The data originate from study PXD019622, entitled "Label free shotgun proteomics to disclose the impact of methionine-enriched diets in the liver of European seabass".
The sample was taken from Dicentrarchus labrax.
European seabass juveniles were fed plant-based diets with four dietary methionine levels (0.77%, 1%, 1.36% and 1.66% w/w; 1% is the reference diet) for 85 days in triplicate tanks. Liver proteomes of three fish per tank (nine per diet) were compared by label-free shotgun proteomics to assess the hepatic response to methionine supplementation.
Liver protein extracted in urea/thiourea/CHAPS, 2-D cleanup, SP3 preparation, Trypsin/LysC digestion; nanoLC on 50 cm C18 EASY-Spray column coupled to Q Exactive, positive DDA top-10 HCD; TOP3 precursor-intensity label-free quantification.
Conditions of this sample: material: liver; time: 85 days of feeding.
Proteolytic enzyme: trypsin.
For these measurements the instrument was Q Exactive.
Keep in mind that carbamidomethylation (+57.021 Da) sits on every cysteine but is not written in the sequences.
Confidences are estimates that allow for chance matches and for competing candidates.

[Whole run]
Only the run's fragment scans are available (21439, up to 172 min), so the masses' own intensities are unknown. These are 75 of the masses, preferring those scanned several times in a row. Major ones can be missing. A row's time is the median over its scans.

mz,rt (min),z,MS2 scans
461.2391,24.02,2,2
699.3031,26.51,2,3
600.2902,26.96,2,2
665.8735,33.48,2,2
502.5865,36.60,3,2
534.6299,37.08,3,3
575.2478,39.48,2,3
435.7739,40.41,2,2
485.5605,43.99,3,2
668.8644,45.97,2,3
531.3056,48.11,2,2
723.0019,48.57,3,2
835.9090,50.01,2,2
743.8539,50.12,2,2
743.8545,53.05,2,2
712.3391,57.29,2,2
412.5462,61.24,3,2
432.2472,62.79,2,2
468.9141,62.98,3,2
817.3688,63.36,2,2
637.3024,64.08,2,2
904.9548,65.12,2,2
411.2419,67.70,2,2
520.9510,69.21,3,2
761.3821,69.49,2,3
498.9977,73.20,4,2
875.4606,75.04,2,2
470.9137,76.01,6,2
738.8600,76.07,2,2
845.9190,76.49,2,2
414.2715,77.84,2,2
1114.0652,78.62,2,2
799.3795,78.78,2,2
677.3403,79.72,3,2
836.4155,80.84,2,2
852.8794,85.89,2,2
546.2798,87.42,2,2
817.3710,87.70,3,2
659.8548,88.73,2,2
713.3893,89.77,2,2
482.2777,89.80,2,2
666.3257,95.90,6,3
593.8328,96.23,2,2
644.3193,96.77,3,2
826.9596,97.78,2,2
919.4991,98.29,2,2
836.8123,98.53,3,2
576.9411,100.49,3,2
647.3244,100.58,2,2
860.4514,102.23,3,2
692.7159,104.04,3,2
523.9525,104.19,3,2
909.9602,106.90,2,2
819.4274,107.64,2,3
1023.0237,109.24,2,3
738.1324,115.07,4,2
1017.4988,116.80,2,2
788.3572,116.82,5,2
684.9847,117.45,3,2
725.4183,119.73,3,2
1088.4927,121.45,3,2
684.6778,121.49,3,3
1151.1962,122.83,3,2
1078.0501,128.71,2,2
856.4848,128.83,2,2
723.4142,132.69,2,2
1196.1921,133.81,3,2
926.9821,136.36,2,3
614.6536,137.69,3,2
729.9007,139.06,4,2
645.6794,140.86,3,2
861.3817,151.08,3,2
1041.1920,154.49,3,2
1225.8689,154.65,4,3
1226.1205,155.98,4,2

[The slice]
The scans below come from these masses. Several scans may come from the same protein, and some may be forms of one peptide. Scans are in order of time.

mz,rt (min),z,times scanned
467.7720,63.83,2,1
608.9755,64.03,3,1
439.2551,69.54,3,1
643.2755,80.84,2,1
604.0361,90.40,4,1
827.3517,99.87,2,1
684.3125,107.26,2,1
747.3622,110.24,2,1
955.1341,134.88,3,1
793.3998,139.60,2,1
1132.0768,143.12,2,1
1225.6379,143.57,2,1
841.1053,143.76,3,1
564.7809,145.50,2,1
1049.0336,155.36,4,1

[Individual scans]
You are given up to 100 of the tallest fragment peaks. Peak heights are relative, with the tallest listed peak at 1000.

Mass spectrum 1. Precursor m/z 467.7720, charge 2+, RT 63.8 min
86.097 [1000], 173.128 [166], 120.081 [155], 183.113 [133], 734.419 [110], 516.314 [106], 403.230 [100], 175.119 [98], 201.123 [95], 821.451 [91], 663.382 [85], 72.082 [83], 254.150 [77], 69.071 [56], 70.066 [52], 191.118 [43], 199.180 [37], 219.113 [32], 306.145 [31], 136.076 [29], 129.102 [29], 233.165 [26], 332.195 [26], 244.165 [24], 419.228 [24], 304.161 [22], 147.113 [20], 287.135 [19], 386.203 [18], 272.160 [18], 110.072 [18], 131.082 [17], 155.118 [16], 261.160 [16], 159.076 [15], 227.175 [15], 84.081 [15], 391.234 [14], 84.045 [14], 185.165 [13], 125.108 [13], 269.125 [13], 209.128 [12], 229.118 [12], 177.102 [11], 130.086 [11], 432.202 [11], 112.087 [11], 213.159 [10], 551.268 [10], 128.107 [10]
Putative peptide: ISAFIVER [99%]
Peak assignments: imm V (72.082); imm E-H2O (84.045); imm L/I (86.097); imm R-NH3 (112.087); imm F (120.081); internal-SA-CO (131.082); internal-SA (159.076); a2 (173.128); y1 (175.119); b2-H2O (183.113); internal-IV-CO (185.165); internal-AF-CO (191.118); b2 (201.123); internal-IV (213.159); internal-AF (219.113); internal-VE (229.118); internal-FI-CO (233.165); a3 (244.165); b3-H2O (254.150); internal-FI (261.160); b3 (272.160); y2-NH3 (287.135); y2 (304.161); internal-SAF (306.145); y5²⁺ (332.195); y3-NH3 (386.203); a4 (391.234); y3 (403.230); b4 (419.228); y4 (516.314); y5 (663.382); y6 (734.419); y7 (821.451)

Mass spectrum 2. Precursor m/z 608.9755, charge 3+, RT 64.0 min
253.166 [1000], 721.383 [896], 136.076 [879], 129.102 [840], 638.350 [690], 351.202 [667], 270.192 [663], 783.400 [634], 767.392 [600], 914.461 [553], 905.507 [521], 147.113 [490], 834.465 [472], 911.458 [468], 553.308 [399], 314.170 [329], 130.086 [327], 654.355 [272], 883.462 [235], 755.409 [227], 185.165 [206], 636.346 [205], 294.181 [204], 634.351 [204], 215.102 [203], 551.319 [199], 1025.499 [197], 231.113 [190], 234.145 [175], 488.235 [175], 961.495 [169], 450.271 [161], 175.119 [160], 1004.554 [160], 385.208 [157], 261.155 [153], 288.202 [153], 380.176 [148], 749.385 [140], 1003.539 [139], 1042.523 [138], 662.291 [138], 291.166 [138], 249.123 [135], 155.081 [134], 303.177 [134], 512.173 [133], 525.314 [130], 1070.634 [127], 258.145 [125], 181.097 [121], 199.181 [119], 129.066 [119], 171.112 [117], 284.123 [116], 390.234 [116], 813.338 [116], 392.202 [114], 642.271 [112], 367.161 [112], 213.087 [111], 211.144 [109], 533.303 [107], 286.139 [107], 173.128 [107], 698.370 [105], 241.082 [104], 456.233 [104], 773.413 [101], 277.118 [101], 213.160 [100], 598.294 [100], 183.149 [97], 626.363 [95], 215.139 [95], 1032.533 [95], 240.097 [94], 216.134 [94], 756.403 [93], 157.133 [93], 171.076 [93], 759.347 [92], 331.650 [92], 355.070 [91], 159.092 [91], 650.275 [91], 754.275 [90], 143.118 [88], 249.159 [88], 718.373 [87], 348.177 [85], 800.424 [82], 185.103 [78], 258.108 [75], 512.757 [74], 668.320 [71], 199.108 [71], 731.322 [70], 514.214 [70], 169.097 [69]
Putative peptide: IRPGETEQFESTVGFK [99%]
Peak assignments: y1-H2O (129.102); y1-NH3 (130.086); y1 (147.113); internal-PG (155.081); b3-H2O²⁺ (175.119); internal-EQ-H2O (240.097); internal-FE-CO (249.123); b2-NH3 (253.166); internal-EQ (258.108); internal-TVG (258.145); b2 (270.192); internal-FE (277.118); internal-PGE (284.123); y2 (294.181); y3 (351.202); b7²⁺ (392.202); y4 (450.271); b8²⁺ (456.233); y9-H2O²⁺ (512.757); internal-PGETE (514.214); a5 (525.314); y5-H2O (533.303); y5 (551.319); b5 (553.308); a6 (626.363); b6-H2O (636.346); y6 (638.350); internal-PGETEQ (642.271); b6 (654.355); y7-H2O (749.385); a7 (755.409); y7 (767.392); b7 (783.400); a8 (883.462); b8 (911.458); y8 (914.461); y9-NH3 (1025.499); y9 (1042.523)

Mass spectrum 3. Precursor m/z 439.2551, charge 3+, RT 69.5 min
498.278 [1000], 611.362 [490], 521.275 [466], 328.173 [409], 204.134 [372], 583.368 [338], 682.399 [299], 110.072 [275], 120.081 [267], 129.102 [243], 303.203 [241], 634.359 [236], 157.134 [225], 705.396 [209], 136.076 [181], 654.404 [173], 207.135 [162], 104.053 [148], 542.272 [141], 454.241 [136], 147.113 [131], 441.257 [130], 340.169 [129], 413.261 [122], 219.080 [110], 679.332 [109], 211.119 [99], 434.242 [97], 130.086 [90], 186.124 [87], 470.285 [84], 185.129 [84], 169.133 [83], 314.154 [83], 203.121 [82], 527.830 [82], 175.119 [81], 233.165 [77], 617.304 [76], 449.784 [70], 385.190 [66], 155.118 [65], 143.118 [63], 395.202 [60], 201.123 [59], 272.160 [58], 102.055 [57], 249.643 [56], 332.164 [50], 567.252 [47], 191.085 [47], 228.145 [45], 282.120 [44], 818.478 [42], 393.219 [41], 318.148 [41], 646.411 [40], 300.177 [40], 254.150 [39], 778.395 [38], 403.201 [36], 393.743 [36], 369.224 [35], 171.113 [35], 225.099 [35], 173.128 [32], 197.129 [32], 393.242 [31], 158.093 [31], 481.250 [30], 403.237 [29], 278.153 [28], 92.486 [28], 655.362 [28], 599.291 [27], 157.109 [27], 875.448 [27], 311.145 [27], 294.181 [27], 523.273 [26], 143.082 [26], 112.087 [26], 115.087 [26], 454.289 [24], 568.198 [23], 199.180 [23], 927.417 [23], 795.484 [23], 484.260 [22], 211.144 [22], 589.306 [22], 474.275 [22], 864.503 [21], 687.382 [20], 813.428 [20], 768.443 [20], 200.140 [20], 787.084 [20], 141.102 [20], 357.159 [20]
Putative peptide: RGNIGLALSMVGK [99%]
Peak assignments: imm M (104.053); imm R-NH3 (112.087); y1-H2O (129.102); y1-NH3 (130.086); internal-IG-CO (143.118); y1 (147.113); internal-LA-CO (157.134); internal-IG (171.113); internal-LS-CO (173.128); internal-LA (185.129); y2-H2O (186.124); internal-SM-CO (191.085); internal-LS (201.123); y2 (204.134); internal-SM (219.080); b5²⁺ (249.643); internal-ALS-H2O (254.150); internal-ALS (272.160); a3 (300.177); y3 (303.203); b3-NH3 (311.145); internal-LSM-H2O (314.154); internal-SMV (318.148); b3 (328.173); internal-LSM (332.164); internal-ALSM (403.201); a4 (413.261); y4 (434.242); b4 (441.257); a5 (470.285); b5-NH3 (481.250); b5 (498.278); y5 (521.275); a6 (583.368); b6 (611.362); y6 (634.359); a7 (654.404); b7 (682.399); y7-H2O (687.382); y7 (705.396); b8 (795.484); y8 (818.478); b9-H2O (864.503)

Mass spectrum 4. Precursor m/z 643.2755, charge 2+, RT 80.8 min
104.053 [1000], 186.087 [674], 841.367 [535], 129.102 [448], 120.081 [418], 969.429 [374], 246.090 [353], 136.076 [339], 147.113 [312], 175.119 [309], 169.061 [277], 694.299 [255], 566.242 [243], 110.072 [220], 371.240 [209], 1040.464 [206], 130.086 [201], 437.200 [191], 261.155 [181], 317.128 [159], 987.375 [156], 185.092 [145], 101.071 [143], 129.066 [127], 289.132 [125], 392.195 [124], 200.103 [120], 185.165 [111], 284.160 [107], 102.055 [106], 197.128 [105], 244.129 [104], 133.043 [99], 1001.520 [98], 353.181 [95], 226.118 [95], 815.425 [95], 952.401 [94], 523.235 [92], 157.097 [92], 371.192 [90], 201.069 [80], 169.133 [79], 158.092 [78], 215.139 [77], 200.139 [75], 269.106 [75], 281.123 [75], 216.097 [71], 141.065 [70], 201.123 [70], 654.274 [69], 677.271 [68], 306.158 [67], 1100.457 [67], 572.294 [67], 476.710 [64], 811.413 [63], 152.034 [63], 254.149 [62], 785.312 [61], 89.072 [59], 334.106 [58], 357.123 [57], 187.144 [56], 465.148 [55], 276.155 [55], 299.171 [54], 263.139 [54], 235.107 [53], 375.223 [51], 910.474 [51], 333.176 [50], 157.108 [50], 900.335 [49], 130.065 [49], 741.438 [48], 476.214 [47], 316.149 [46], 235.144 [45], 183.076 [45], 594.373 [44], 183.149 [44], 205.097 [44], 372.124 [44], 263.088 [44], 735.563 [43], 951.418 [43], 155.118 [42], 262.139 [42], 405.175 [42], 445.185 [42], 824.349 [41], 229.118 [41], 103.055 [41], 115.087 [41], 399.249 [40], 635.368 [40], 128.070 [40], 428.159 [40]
Putative peptide: GQLSDMMMMNK [99%]
Peak assignments: imm Q (101.071); imm M (104.053); y1-H2O (129.102); y1-NH3 (130.086); y1 (147.113); a2 (158.092); b2-NH3 (169.061); b2 (186.087); y2-NH3 (244.129); y2 (261.155); b3 (299.171); internal-LSD (316.149); internal-SDM (334.106); y3 (392.195); internal-SDMM (465.148); y4 (523.235); y5 (654.274); y6 (785.312); y7 (900.335); y8 (987.375); y9 (1100.457)
Probably co-isolated: GGMAQFQEMMR, charge 2, m/z 643.28; its peaks: y1 (175.119); b3 (246.090); y2 (306.158); b4 (317.128); y3 (437.200); b5 (445.185); y4 (566.242); y5 (694.299); y6 (841.367); y7 (969.429); y8 (1040.464)

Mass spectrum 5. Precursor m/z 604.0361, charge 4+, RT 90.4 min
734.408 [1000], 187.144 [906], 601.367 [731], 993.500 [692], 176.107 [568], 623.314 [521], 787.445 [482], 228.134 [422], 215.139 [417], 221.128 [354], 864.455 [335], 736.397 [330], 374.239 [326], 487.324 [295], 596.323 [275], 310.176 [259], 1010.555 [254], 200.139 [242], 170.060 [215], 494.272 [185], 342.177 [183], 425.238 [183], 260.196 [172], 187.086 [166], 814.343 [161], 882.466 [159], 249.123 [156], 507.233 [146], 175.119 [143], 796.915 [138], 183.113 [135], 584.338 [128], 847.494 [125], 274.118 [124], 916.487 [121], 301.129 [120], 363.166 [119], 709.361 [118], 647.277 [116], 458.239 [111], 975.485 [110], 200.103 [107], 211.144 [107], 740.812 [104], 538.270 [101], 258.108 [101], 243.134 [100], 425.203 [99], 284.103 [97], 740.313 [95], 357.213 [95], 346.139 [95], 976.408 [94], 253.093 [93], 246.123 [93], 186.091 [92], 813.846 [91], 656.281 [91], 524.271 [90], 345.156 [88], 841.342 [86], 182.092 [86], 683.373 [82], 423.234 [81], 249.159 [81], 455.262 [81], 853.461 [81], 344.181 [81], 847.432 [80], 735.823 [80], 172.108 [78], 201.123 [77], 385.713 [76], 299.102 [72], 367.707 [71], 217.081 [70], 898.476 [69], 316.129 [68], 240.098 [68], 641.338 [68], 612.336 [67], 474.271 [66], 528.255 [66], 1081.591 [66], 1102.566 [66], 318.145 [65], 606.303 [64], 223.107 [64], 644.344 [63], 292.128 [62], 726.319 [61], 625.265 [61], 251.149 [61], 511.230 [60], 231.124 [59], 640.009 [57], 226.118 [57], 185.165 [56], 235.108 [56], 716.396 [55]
Putative peptide: FTDDDKHDHLSWEWNLNIK [90%]
Peak assignments: a2 (221.128); b2 (249.123); y2 (260.196); internal-NLN (342.177); b3-H2O (346.139); y3-NH3 (357.213); y3 (374.239); y6-NH3²⁺ (385.713); internal-NLNI (455.262); y4 (487.324); internal-WNLN (528.255); y5-NH3 (584.338); y5 (601.367); b11-H2O²⁺ (647.277); b11²⁺ (656.281); b12-H2O²⁺ (740.313); b12-NH3²⁺ (740.812); y6 (787.445); b13²⁺ (813.846); b13²⁺ iso1 (814.343); b7-H2O (841.342); y7-H2O (898.476); y7 (916.487); y8 (1102.566)
Probably co-isolated: TLEQIEATFR, charge 2, m/z 604.32; its peaks: y1 (175.119); b2 (215.139); b3 (344.181); y3 (423.234); y4 (494.272); y5 (623.314); y6 (736.397); y7 (864.455); y8 (993.500)

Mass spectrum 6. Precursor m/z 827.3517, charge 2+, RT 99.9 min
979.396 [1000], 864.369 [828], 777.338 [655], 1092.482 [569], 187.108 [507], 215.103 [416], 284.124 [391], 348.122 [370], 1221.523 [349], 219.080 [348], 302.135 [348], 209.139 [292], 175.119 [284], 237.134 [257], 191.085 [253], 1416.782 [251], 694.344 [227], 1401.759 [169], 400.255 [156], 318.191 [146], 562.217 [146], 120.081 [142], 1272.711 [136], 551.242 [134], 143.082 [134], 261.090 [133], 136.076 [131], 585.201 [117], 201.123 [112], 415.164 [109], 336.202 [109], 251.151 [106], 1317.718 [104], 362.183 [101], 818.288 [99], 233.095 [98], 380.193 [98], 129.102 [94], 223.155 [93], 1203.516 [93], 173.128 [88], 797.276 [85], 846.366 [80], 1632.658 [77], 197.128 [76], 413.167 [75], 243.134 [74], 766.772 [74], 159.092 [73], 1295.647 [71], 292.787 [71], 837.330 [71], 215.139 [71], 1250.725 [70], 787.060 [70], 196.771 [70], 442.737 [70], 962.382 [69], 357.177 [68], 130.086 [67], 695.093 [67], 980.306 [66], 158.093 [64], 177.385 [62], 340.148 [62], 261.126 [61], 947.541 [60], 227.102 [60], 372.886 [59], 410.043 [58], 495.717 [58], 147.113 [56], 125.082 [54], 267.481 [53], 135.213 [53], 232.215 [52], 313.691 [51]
Putative peptide: DVSMEIDSPENMMR [99%]
Peak assignments: y1-NH3 (158.093); y1 (175.119); a2 (187.108); internal-SM-CO (191.085); b2 (215.103); internal-EI-CO (215.139); internal-SM (219.080); internal-PE (227.102); internal-ME-CO (233.095); internal-EI (243.134); internal-ME (261.090); b3-H2O (284.124); b3 (302.135); internal-SME (348.122); b4-H2O (415.164); y4 (551.242); b5 (562.217); y6 (777.338); y7-H2O (846.366); y7 (864.369); y8 (979.396); y9 (1092.482); y10-H2O (1203.516); y10 (1221.523)

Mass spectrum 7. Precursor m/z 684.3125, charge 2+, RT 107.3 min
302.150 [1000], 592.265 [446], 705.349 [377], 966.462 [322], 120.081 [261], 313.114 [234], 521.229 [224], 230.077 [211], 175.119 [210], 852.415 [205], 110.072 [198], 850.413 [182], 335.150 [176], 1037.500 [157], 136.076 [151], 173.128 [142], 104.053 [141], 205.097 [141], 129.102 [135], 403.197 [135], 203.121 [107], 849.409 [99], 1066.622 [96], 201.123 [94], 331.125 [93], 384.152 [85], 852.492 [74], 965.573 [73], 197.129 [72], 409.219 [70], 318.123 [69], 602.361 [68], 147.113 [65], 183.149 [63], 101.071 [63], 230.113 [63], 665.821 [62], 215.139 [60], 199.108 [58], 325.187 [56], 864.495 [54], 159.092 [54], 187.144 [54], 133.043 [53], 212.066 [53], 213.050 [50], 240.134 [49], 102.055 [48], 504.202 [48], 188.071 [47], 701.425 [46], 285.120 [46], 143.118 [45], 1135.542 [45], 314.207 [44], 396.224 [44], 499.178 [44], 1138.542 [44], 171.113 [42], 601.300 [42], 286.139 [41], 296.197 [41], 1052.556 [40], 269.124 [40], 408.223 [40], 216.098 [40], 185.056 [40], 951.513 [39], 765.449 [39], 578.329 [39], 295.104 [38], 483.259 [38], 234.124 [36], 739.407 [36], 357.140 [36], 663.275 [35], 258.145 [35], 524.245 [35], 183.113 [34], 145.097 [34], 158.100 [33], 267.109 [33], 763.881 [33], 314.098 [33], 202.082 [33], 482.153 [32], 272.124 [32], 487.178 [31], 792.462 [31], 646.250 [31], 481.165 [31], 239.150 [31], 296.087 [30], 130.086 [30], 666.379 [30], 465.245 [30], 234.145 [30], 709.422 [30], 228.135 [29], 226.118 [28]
Putative peptide: DNTANFLAWCR [99%]
Peak assignments: imm F (120.081); imm C(cam) (133.043); imm W (159.092); y1 (175.119); a2 (202.082); b2-H2O (212.066); b2-NH3 (213.050); b2 (230.077); b3-H2O (313.114); b3-NH3 (314.098); y2-NH3 (318.123); b3 (331.125); y2 (335.150); b4-H2O (384.152); b5-NH3 (499.178); y3-NH3 (504.202); y3 (521.229); y4 (592.265); b6-NH3 (646.250); b6 (663.275); y5 (705.349); y6 (852.415); y7 (966.462); y8 (1037.500); y9 (1138.542)

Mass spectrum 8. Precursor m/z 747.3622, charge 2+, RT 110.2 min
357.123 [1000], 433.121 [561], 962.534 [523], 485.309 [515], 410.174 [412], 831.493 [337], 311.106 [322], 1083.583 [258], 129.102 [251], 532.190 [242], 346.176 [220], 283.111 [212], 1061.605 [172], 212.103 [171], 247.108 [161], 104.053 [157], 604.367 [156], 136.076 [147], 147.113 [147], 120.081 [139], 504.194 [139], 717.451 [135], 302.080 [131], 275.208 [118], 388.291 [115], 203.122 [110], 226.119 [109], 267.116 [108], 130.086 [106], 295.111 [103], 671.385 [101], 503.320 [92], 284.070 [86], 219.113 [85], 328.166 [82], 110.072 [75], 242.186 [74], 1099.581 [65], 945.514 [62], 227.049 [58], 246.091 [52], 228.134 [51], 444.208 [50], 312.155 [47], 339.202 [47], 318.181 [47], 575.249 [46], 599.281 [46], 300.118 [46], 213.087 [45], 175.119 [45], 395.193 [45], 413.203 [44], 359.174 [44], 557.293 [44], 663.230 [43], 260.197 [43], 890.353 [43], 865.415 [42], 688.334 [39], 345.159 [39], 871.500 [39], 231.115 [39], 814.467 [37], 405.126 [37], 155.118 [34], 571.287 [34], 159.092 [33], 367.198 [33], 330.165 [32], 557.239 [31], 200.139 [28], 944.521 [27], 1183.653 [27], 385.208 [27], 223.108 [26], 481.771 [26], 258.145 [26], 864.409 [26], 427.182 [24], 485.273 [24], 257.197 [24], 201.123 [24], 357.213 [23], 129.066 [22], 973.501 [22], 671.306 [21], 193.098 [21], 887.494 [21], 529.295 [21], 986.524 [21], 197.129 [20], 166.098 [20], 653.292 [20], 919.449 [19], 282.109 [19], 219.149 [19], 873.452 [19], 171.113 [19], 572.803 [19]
Putative peptide: EDSAEMNIVTEKK [75%]
Peak assignments: imm M (104.053); y1-H2O (129.102); y1-NH3 (130.086); y1 (147.113); y2-H2O (257.197); y2 (275.208); internal-VTE-H2O (312.155); internal-VTE (330.165); internal-MNI (359.174); y8²⁺ (481.771); a5 (504.194); b5 (532.190); y10-H2O²⁺ (572.803); y5 (604.367); b6 (663.230); y6 (717.451); y7-NH3 (814.467); y7 (831.493); b8 (890.353); y8-H2O (944.521); y8-NH3 (945.514); y8 (962.534)

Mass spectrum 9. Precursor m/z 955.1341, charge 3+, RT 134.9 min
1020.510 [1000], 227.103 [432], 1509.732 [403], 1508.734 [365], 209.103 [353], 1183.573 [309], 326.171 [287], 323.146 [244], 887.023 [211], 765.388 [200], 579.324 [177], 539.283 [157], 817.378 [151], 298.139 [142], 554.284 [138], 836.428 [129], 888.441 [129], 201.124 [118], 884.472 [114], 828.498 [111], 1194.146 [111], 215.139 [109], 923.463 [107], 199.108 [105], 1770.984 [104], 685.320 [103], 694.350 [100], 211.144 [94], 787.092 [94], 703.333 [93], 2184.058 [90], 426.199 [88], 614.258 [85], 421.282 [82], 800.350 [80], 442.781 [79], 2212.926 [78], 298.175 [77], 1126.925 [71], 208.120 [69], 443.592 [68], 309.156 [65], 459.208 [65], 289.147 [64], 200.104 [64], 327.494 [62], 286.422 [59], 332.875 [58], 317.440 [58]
Putative peptide: TVEELMNPEAQLPEVYPSAADLYQR [99%]
Peak assignments: internal-PE-CO (199.108); internal-AQ (200.104); b2 (201.124); internal-LP (211.144); internal-PE (227.103); internal-PEA (298.139); internal-PEV (326.171); internal-PEAQ (426.199); b4 (459.208); internal-PEAQL (539.283); b5-H2O (554.284); y4 (579.324); b6-H2O (685.320); y5 (694.350); b6 (703.333); y6 (765.388); b7-NH3 (800.350); b7 (817.378); y7 (836.428); y8 (923.463); y9 (1020.510); y10 (1183.573); y13 (1508.734); y13 iso1 (1509.732)

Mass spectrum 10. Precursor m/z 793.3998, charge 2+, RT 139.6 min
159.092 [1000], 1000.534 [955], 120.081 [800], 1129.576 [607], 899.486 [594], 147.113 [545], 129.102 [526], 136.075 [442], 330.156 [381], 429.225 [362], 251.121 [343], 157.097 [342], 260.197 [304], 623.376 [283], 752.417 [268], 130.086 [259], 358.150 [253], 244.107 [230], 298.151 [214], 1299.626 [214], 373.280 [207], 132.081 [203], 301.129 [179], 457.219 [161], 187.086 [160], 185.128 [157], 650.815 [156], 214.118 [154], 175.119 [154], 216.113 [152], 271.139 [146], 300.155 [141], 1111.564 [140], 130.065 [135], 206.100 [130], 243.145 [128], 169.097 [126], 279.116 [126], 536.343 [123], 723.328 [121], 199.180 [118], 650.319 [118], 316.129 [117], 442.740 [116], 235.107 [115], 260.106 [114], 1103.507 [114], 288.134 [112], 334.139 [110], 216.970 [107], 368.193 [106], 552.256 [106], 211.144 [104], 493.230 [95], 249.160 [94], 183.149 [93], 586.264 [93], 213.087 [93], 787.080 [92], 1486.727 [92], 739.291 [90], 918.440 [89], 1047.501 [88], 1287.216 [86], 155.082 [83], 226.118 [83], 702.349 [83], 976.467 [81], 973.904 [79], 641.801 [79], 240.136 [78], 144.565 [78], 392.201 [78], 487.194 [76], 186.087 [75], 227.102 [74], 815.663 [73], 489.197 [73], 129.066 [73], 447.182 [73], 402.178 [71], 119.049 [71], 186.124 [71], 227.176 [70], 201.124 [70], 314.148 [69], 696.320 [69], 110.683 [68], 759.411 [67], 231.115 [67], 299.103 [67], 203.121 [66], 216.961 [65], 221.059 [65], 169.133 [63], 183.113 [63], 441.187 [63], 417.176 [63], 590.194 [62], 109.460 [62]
Putative peptide: VGGGWETFESYLLK [99%]
Peak assignments: imm F (120.081); a2 (129.102); y1-NH3 (130.086); imm Y (136.075); y1 (147.113); b2 (157.097); imm W (159.092); a3 (186.124); internal-LL-CO (199.180); b3 (214.118); internal-GW-CO (216.113); internal-LL (227.176); a4 (243.145); internal-GW (244.107); y2 (260.197); b4 (271.139); internal-WE-CO (288.134); internal-GGW (301.129); internal-WE (316.129); internal-GGGW (358.150); y3 (373.280); internal-WET (417.176); a5 (429.225); b5 (457.219); internal-ESYL (493.230); y4 (536.343); b6 (586.264); y5 (623.376); y6 (752.417); y7 (899.486); y8 (1000.534); y9-H2O (1111.564); y9 (1129.576); y13 (1486.727)

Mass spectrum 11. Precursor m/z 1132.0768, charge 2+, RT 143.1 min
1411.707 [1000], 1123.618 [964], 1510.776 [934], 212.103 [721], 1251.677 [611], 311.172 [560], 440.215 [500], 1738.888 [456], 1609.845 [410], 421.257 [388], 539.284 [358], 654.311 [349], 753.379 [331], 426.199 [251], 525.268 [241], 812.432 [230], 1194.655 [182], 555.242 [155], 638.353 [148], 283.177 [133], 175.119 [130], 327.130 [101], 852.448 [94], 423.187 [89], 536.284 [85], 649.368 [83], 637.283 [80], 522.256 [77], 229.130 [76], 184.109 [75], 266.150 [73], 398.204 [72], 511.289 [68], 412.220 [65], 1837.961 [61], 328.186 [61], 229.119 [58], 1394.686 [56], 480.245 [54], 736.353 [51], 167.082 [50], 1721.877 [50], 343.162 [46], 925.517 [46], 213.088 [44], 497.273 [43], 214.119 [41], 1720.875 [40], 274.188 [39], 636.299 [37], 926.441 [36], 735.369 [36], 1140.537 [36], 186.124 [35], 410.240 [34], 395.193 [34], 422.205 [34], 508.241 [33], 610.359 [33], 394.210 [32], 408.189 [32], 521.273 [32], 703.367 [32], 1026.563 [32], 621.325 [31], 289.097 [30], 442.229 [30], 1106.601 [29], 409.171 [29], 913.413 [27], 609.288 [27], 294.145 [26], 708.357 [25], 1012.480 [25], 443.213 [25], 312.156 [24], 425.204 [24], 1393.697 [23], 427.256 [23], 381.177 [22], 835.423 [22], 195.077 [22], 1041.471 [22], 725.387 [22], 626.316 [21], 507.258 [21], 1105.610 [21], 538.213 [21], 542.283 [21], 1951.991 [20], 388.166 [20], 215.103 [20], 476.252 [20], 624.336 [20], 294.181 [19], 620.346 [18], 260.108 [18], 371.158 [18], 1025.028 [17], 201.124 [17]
Putative peptide: VDPNVEVVCGAPTIYLDFVR [99%]
Peak assignments: y1 (175.119); internal-PN-CO (184.109); internal-NV-CO (186.124); internal-VE-CO (201.124); internal-PN (212.103); internal-DP (213.088); internal-NV (214.119); b2 (215.103); internal-VE (229.119); internal-VC (260.108); y2 (274.188); internal-CGA (289.097); b3-H2O (294.145); internal-PNV (311.172); b3 (312.156); internal-DPN (327.130); internal-VEV (328.186); internal-NVE (343.162); internal-VCGA (388.166); a4 (398.204); b4-H2O (408.189); b4-NH3 (409.171); y3 (421.257); b4 (426.199); internal-VEVV (427.256); internal-PNVE (440.215); internal-NVEV (442.229); a5 (497.273); b5-H2O (507.258); b5-NH3 (508.241); b5 (525.268); y4 (536.284); internal-PNVEV (539.284); a6 (626.316); b6-H2O (636.299); b6-NH3 (637.283); internal-PNVEVV (638.353); y5 (649.368); b6 (654.311); internal-PTIYLD (703.367); a7 (725.387); b7-H2O (735.369); b7-NH3 (736.353); b7 (753.379); y6 (812.432); b8-NH3 (835.423); b8 (852.448); y7 (925.517); b9 (1012.480); y18²⁺ (1025.028); y8 (1026.563); y9-H2O (1105.610); y9-NH3 (1106.601); y9 (1123.618); b11 (1140.537); y10 (1194.655); y11 (1251.677); y12-H2O (1393.697); y12-NH3 (1394.686); y12 (1411.707); y13 (1510.776); y14 (1609.845); y15-H2O (1720.875); y15-H2O iso1 (1721.877); y15 (1738.888); y16 (1837.961); y17 (1951.991)

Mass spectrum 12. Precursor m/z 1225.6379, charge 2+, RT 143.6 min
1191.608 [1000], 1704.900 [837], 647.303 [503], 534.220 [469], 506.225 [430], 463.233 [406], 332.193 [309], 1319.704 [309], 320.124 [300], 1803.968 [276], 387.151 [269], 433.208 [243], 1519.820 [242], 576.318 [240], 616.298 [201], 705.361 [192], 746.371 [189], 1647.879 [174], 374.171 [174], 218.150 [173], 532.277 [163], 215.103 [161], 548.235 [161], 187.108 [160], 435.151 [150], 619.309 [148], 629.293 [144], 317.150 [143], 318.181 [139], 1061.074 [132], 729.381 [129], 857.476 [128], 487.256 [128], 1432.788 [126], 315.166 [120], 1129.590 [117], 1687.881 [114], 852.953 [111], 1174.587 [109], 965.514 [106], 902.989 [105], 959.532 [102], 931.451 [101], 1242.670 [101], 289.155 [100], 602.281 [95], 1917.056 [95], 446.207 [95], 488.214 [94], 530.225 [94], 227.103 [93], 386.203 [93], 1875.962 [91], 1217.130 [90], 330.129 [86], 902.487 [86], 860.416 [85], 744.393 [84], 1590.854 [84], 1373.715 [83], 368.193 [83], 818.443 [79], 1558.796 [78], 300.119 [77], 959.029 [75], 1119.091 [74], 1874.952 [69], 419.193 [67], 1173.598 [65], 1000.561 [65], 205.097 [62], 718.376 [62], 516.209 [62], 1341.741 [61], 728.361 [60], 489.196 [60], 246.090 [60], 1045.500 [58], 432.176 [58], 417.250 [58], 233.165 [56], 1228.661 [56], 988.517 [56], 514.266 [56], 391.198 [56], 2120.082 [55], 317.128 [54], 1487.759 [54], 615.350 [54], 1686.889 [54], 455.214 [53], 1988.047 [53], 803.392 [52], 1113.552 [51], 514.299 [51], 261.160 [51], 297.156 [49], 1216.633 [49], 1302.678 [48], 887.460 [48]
Putative peptide: DVDGFLVGGASLKPEFIEIMNAK [99%]
Peak assignments: a2 (187.108); internal-GF (205.097); b2 (215.103); y2 (218.150); internal-PE (227.103); internal-FL-CO (233.165); internal-MN (246.090); internal-FL (261.160); y3-NH3 (315.166); internal-MNA (317.128); internal-GFL (318.181); internal-DGF (320.124); b3 (330.129); y3 (332.193); internal-PEF (374.171); b4 (387.151); internal-GFLV (417.250); internal-VDGF (419.193); internal-DGFL (433.208); y4-NH3 (446.207); y4 (463.233); internal-PEFI (487.256); internal-EIMN (488.214); a5 (506.225); b5-H2O (516.209); b5 (534.220); y5 (576.318); internal-PEFIE (616.298); a6 (619.309); b6-H2O (629.293); b6 (647.303); y6 (705.361); a7 (718.376); b7-H2O (728.361); internal-PEFIEI (729.381); b7 (746.371); b8 (803.392); y7 (818.443); y16²⁺ (852.953); b9 (860.416); y17²⁺ (902.487); y17²⁺ iso1 (902.989); b10 (931.451); y18²⁺ (959.029); y18²⁺ iso1 (959.532); y8 (965.514); y20²⁺ (1061.074); b12-H2O (1113.552); y10-H2O (1173.598); y10-NH3 (1174.587); y10 (1191.608); precursor-H2O²⁺ (1216.633); precursor-NH3²⁺ (1217.130); y11-NH3 (1302.678); y11 (1319.704); y12 (1432.788); y13 (1519.820); y14 (1590.854); y15 (1647.879); y16-H2O (1686.889); y16-NH3 (1687.881); y16 (1704.900); y17 (1803.968); b18 (1874.952); b18 iso1 (1875.962); y18 (1917.056); b19 (1988.047)

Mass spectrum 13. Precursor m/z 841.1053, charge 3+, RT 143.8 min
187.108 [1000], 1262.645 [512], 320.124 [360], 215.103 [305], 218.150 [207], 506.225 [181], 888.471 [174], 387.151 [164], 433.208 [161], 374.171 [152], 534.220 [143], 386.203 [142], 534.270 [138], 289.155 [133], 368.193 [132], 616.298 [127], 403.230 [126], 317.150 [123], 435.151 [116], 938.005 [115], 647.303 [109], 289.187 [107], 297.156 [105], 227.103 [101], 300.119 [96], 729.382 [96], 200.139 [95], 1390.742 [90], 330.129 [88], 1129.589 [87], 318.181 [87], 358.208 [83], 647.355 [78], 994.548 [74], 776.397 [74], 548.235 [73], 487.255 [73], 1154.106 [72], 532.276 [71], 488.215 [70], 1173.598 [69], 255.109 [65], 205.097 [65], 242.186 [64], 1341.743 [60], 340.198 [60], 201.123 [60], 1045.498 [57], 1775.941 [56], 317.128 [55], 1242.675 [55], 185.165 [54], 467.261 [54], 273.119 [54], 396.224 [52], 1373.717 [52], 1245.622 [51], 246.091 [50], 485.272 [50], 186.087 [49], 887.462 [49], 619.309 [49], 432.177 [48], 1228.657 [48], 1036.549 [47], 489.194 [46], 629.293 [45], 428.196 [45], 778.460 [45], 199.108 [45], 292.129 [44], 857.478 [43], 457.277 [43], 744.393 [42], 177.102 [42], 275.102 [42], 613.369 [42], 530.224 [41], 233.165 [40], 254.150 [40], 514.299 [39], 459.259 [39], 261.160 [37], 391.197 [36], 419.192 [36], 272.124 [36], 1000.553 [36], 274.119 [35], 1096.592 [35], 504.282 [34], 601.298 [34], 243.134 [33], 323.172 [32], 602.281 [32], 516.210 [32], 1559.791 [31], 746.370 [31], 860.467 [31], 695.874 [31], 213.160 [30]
Relative to scan 12, this peptide measures about 71.03 Da heavier. Shared peaks include scan 12's b2, b3, b4, b5, b6 and b7. Moved by the same mass: that scan's y2 to 289.187 (y3 here), y3 to 403.230 (y4 here), y4 to 534.270 (y5 here), y5 to 647.355 (y6 here), y6 to 776.397 (y7 here).
Putative peptide: DVDGFLVGGASLKPEFIEIMNAKA [99%]
Peak assignments: internal-GF-CO (177.102); internal-LV-CO (185.165); internal-NA (186.087); a2 (187.108); internal-PE-CO (199.108); y2-H2O (200.139); y2-NH3 (201.123); internal-GF (205.097); internal-LV (213.160); b2 (215.103); y2 (218.150); internal-PE (227.103); internal-FL-CO (233.165); internal-LK (242.186); internal-IE (243.134); internal-MN (246.091); internal-FL (261.160); internal-VDG (272.124); internal-GGAS (273.119); y3 (289.187); internal-MNA (317.128); internal-GFL (318.181); internal-DGF (320.124); b3 (330.129); internal-PEF (374.171); y4-NH3 (386.203); b4 (387.151); y4 (403.230); internal-VDGF (419.192); internal-DGFL (433.208); internal-PEFI (487.255); internal-EIMN (488.215); a5 (506.225); b5-H2O (516.210); b5 (534.220); y5 (534.270); internal-PEFIE (616.298); a6 (619.309); b6-H2O (629.293); b6 (647.303); y6 (647.355); y12²⁺ (695.874); internal-PEFIEI (729.382); b7 (746.370); y7 (776.397); y17²⁺ (888.471); y18²⁺ (938.005); y19²⁺ (994.548); y9 (1036.549); y21²⁺ (1096.592); y22²⁺ (1154.106); y11-NH3 (1245.622); y11 (1262.645); y12-NH3 (1373.717); y12 (1390.742); y17 (1775.941)

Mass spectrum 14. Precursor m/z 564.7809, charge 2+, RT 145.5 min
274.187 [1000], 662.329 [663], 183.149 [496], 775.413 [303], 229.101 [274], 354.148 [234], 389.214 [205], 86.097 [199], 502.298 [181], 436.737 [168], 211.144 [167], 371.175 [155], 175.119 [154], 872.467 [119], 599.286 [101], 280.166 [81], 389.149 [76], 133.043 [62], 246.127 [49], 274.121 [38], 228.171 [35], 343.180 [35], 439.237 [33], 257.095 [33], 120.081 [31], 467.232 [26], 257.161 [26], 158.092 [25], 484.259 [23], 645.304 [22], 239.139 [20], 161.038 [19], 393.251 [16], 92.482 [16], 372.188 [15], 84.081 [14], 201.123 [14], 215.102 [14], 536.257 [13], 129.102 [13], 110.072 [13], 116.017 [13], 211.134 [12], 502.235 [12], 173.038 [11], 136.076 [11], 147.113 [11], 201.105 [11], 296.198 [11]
Putative peptide: unidentified

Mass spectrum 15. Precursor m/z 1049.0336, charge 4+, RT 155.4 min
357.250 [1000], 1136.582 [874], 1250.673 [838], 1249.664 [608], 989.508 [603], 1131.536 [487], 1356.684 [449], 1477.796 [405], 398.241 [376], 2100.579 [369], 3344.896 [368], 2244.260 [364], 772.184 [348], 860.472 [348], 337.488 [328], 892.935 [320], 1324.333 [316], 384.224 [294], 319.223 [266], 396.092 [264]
Putative peptide: unassigned

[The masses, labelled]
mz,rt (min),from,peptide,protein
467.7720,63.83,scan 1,ISAFIVER,acad9
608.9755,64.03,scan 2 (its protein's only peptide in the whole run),IRPGETEQFESTVGFK,epb41l2 (rests on one peptide)
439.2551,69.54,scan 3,RGNIGLALSMVGK,acad9
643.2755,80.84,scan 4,GQLSDMMMMNK,iqgap1
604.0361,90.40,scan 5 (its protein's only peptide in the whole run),FTDDDKHDHLSWEWNLNIK,Rho GDP-dissociation inhibitor 1 (A0A8P4G2K6) (rests on one peptide)
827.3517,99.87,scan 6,DVSMEIDSPENMMR,Coiled-coil domain containing 6 (A0A8P4JW07)
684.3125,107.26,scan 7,DNTANFLAWCR,Growth arrest-specific 2a (A0A8P4KTK0)
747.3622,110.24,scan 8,EDSAEMNIVTEKK (uncertain),-
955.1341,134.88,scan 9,TVEELMNPEAQLPEVYPSAADLYQR,iqgap1
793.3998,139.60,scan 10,VGGGWETFESYLLK,Growth arrest-specific 2a (A0A8P4KTK0)
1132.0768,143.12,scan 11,VDPNVEVVCGAPTIYLDFVR,tpi1b
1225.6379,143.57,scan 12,DVDGFLVGGASLKPEFIEIMNAK,tpi1b
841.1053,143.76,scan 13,DVDGFLVGGASLKPEFIEIMNAKA,tpi1b
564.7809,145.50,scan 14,unassigned,-
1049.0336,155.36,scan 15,unassigned,-

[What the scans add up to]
- Scans 1 and 3: 2 peptides of Complex I assembly factor ACAD9, mitochondrial (acad9, A0A8C4E509). These scans cover residues 258-265 and 473-485 of its 637 residues.
- Scans 4 and 9: 2 peptides of IQ motif containing GTPase activating protein 1 (iqgap1, A0A8P4KGR7). These scans cover residues 404-428 and 940-950 of its 1653 residues.
- Scans 7 and 10: 2 peptides of Growth arrest-specific 2a (A0A8P4KTK0). These scans cover residues 109-119 and 244-257 of its 303 residues.
- Scans 11, 12 and 13: 3 peptides of Triosephosphate isomerase (tpi1b, A0A8C4EEL3). These scans cover residues 32-51 and 224-247 of its 247 residues.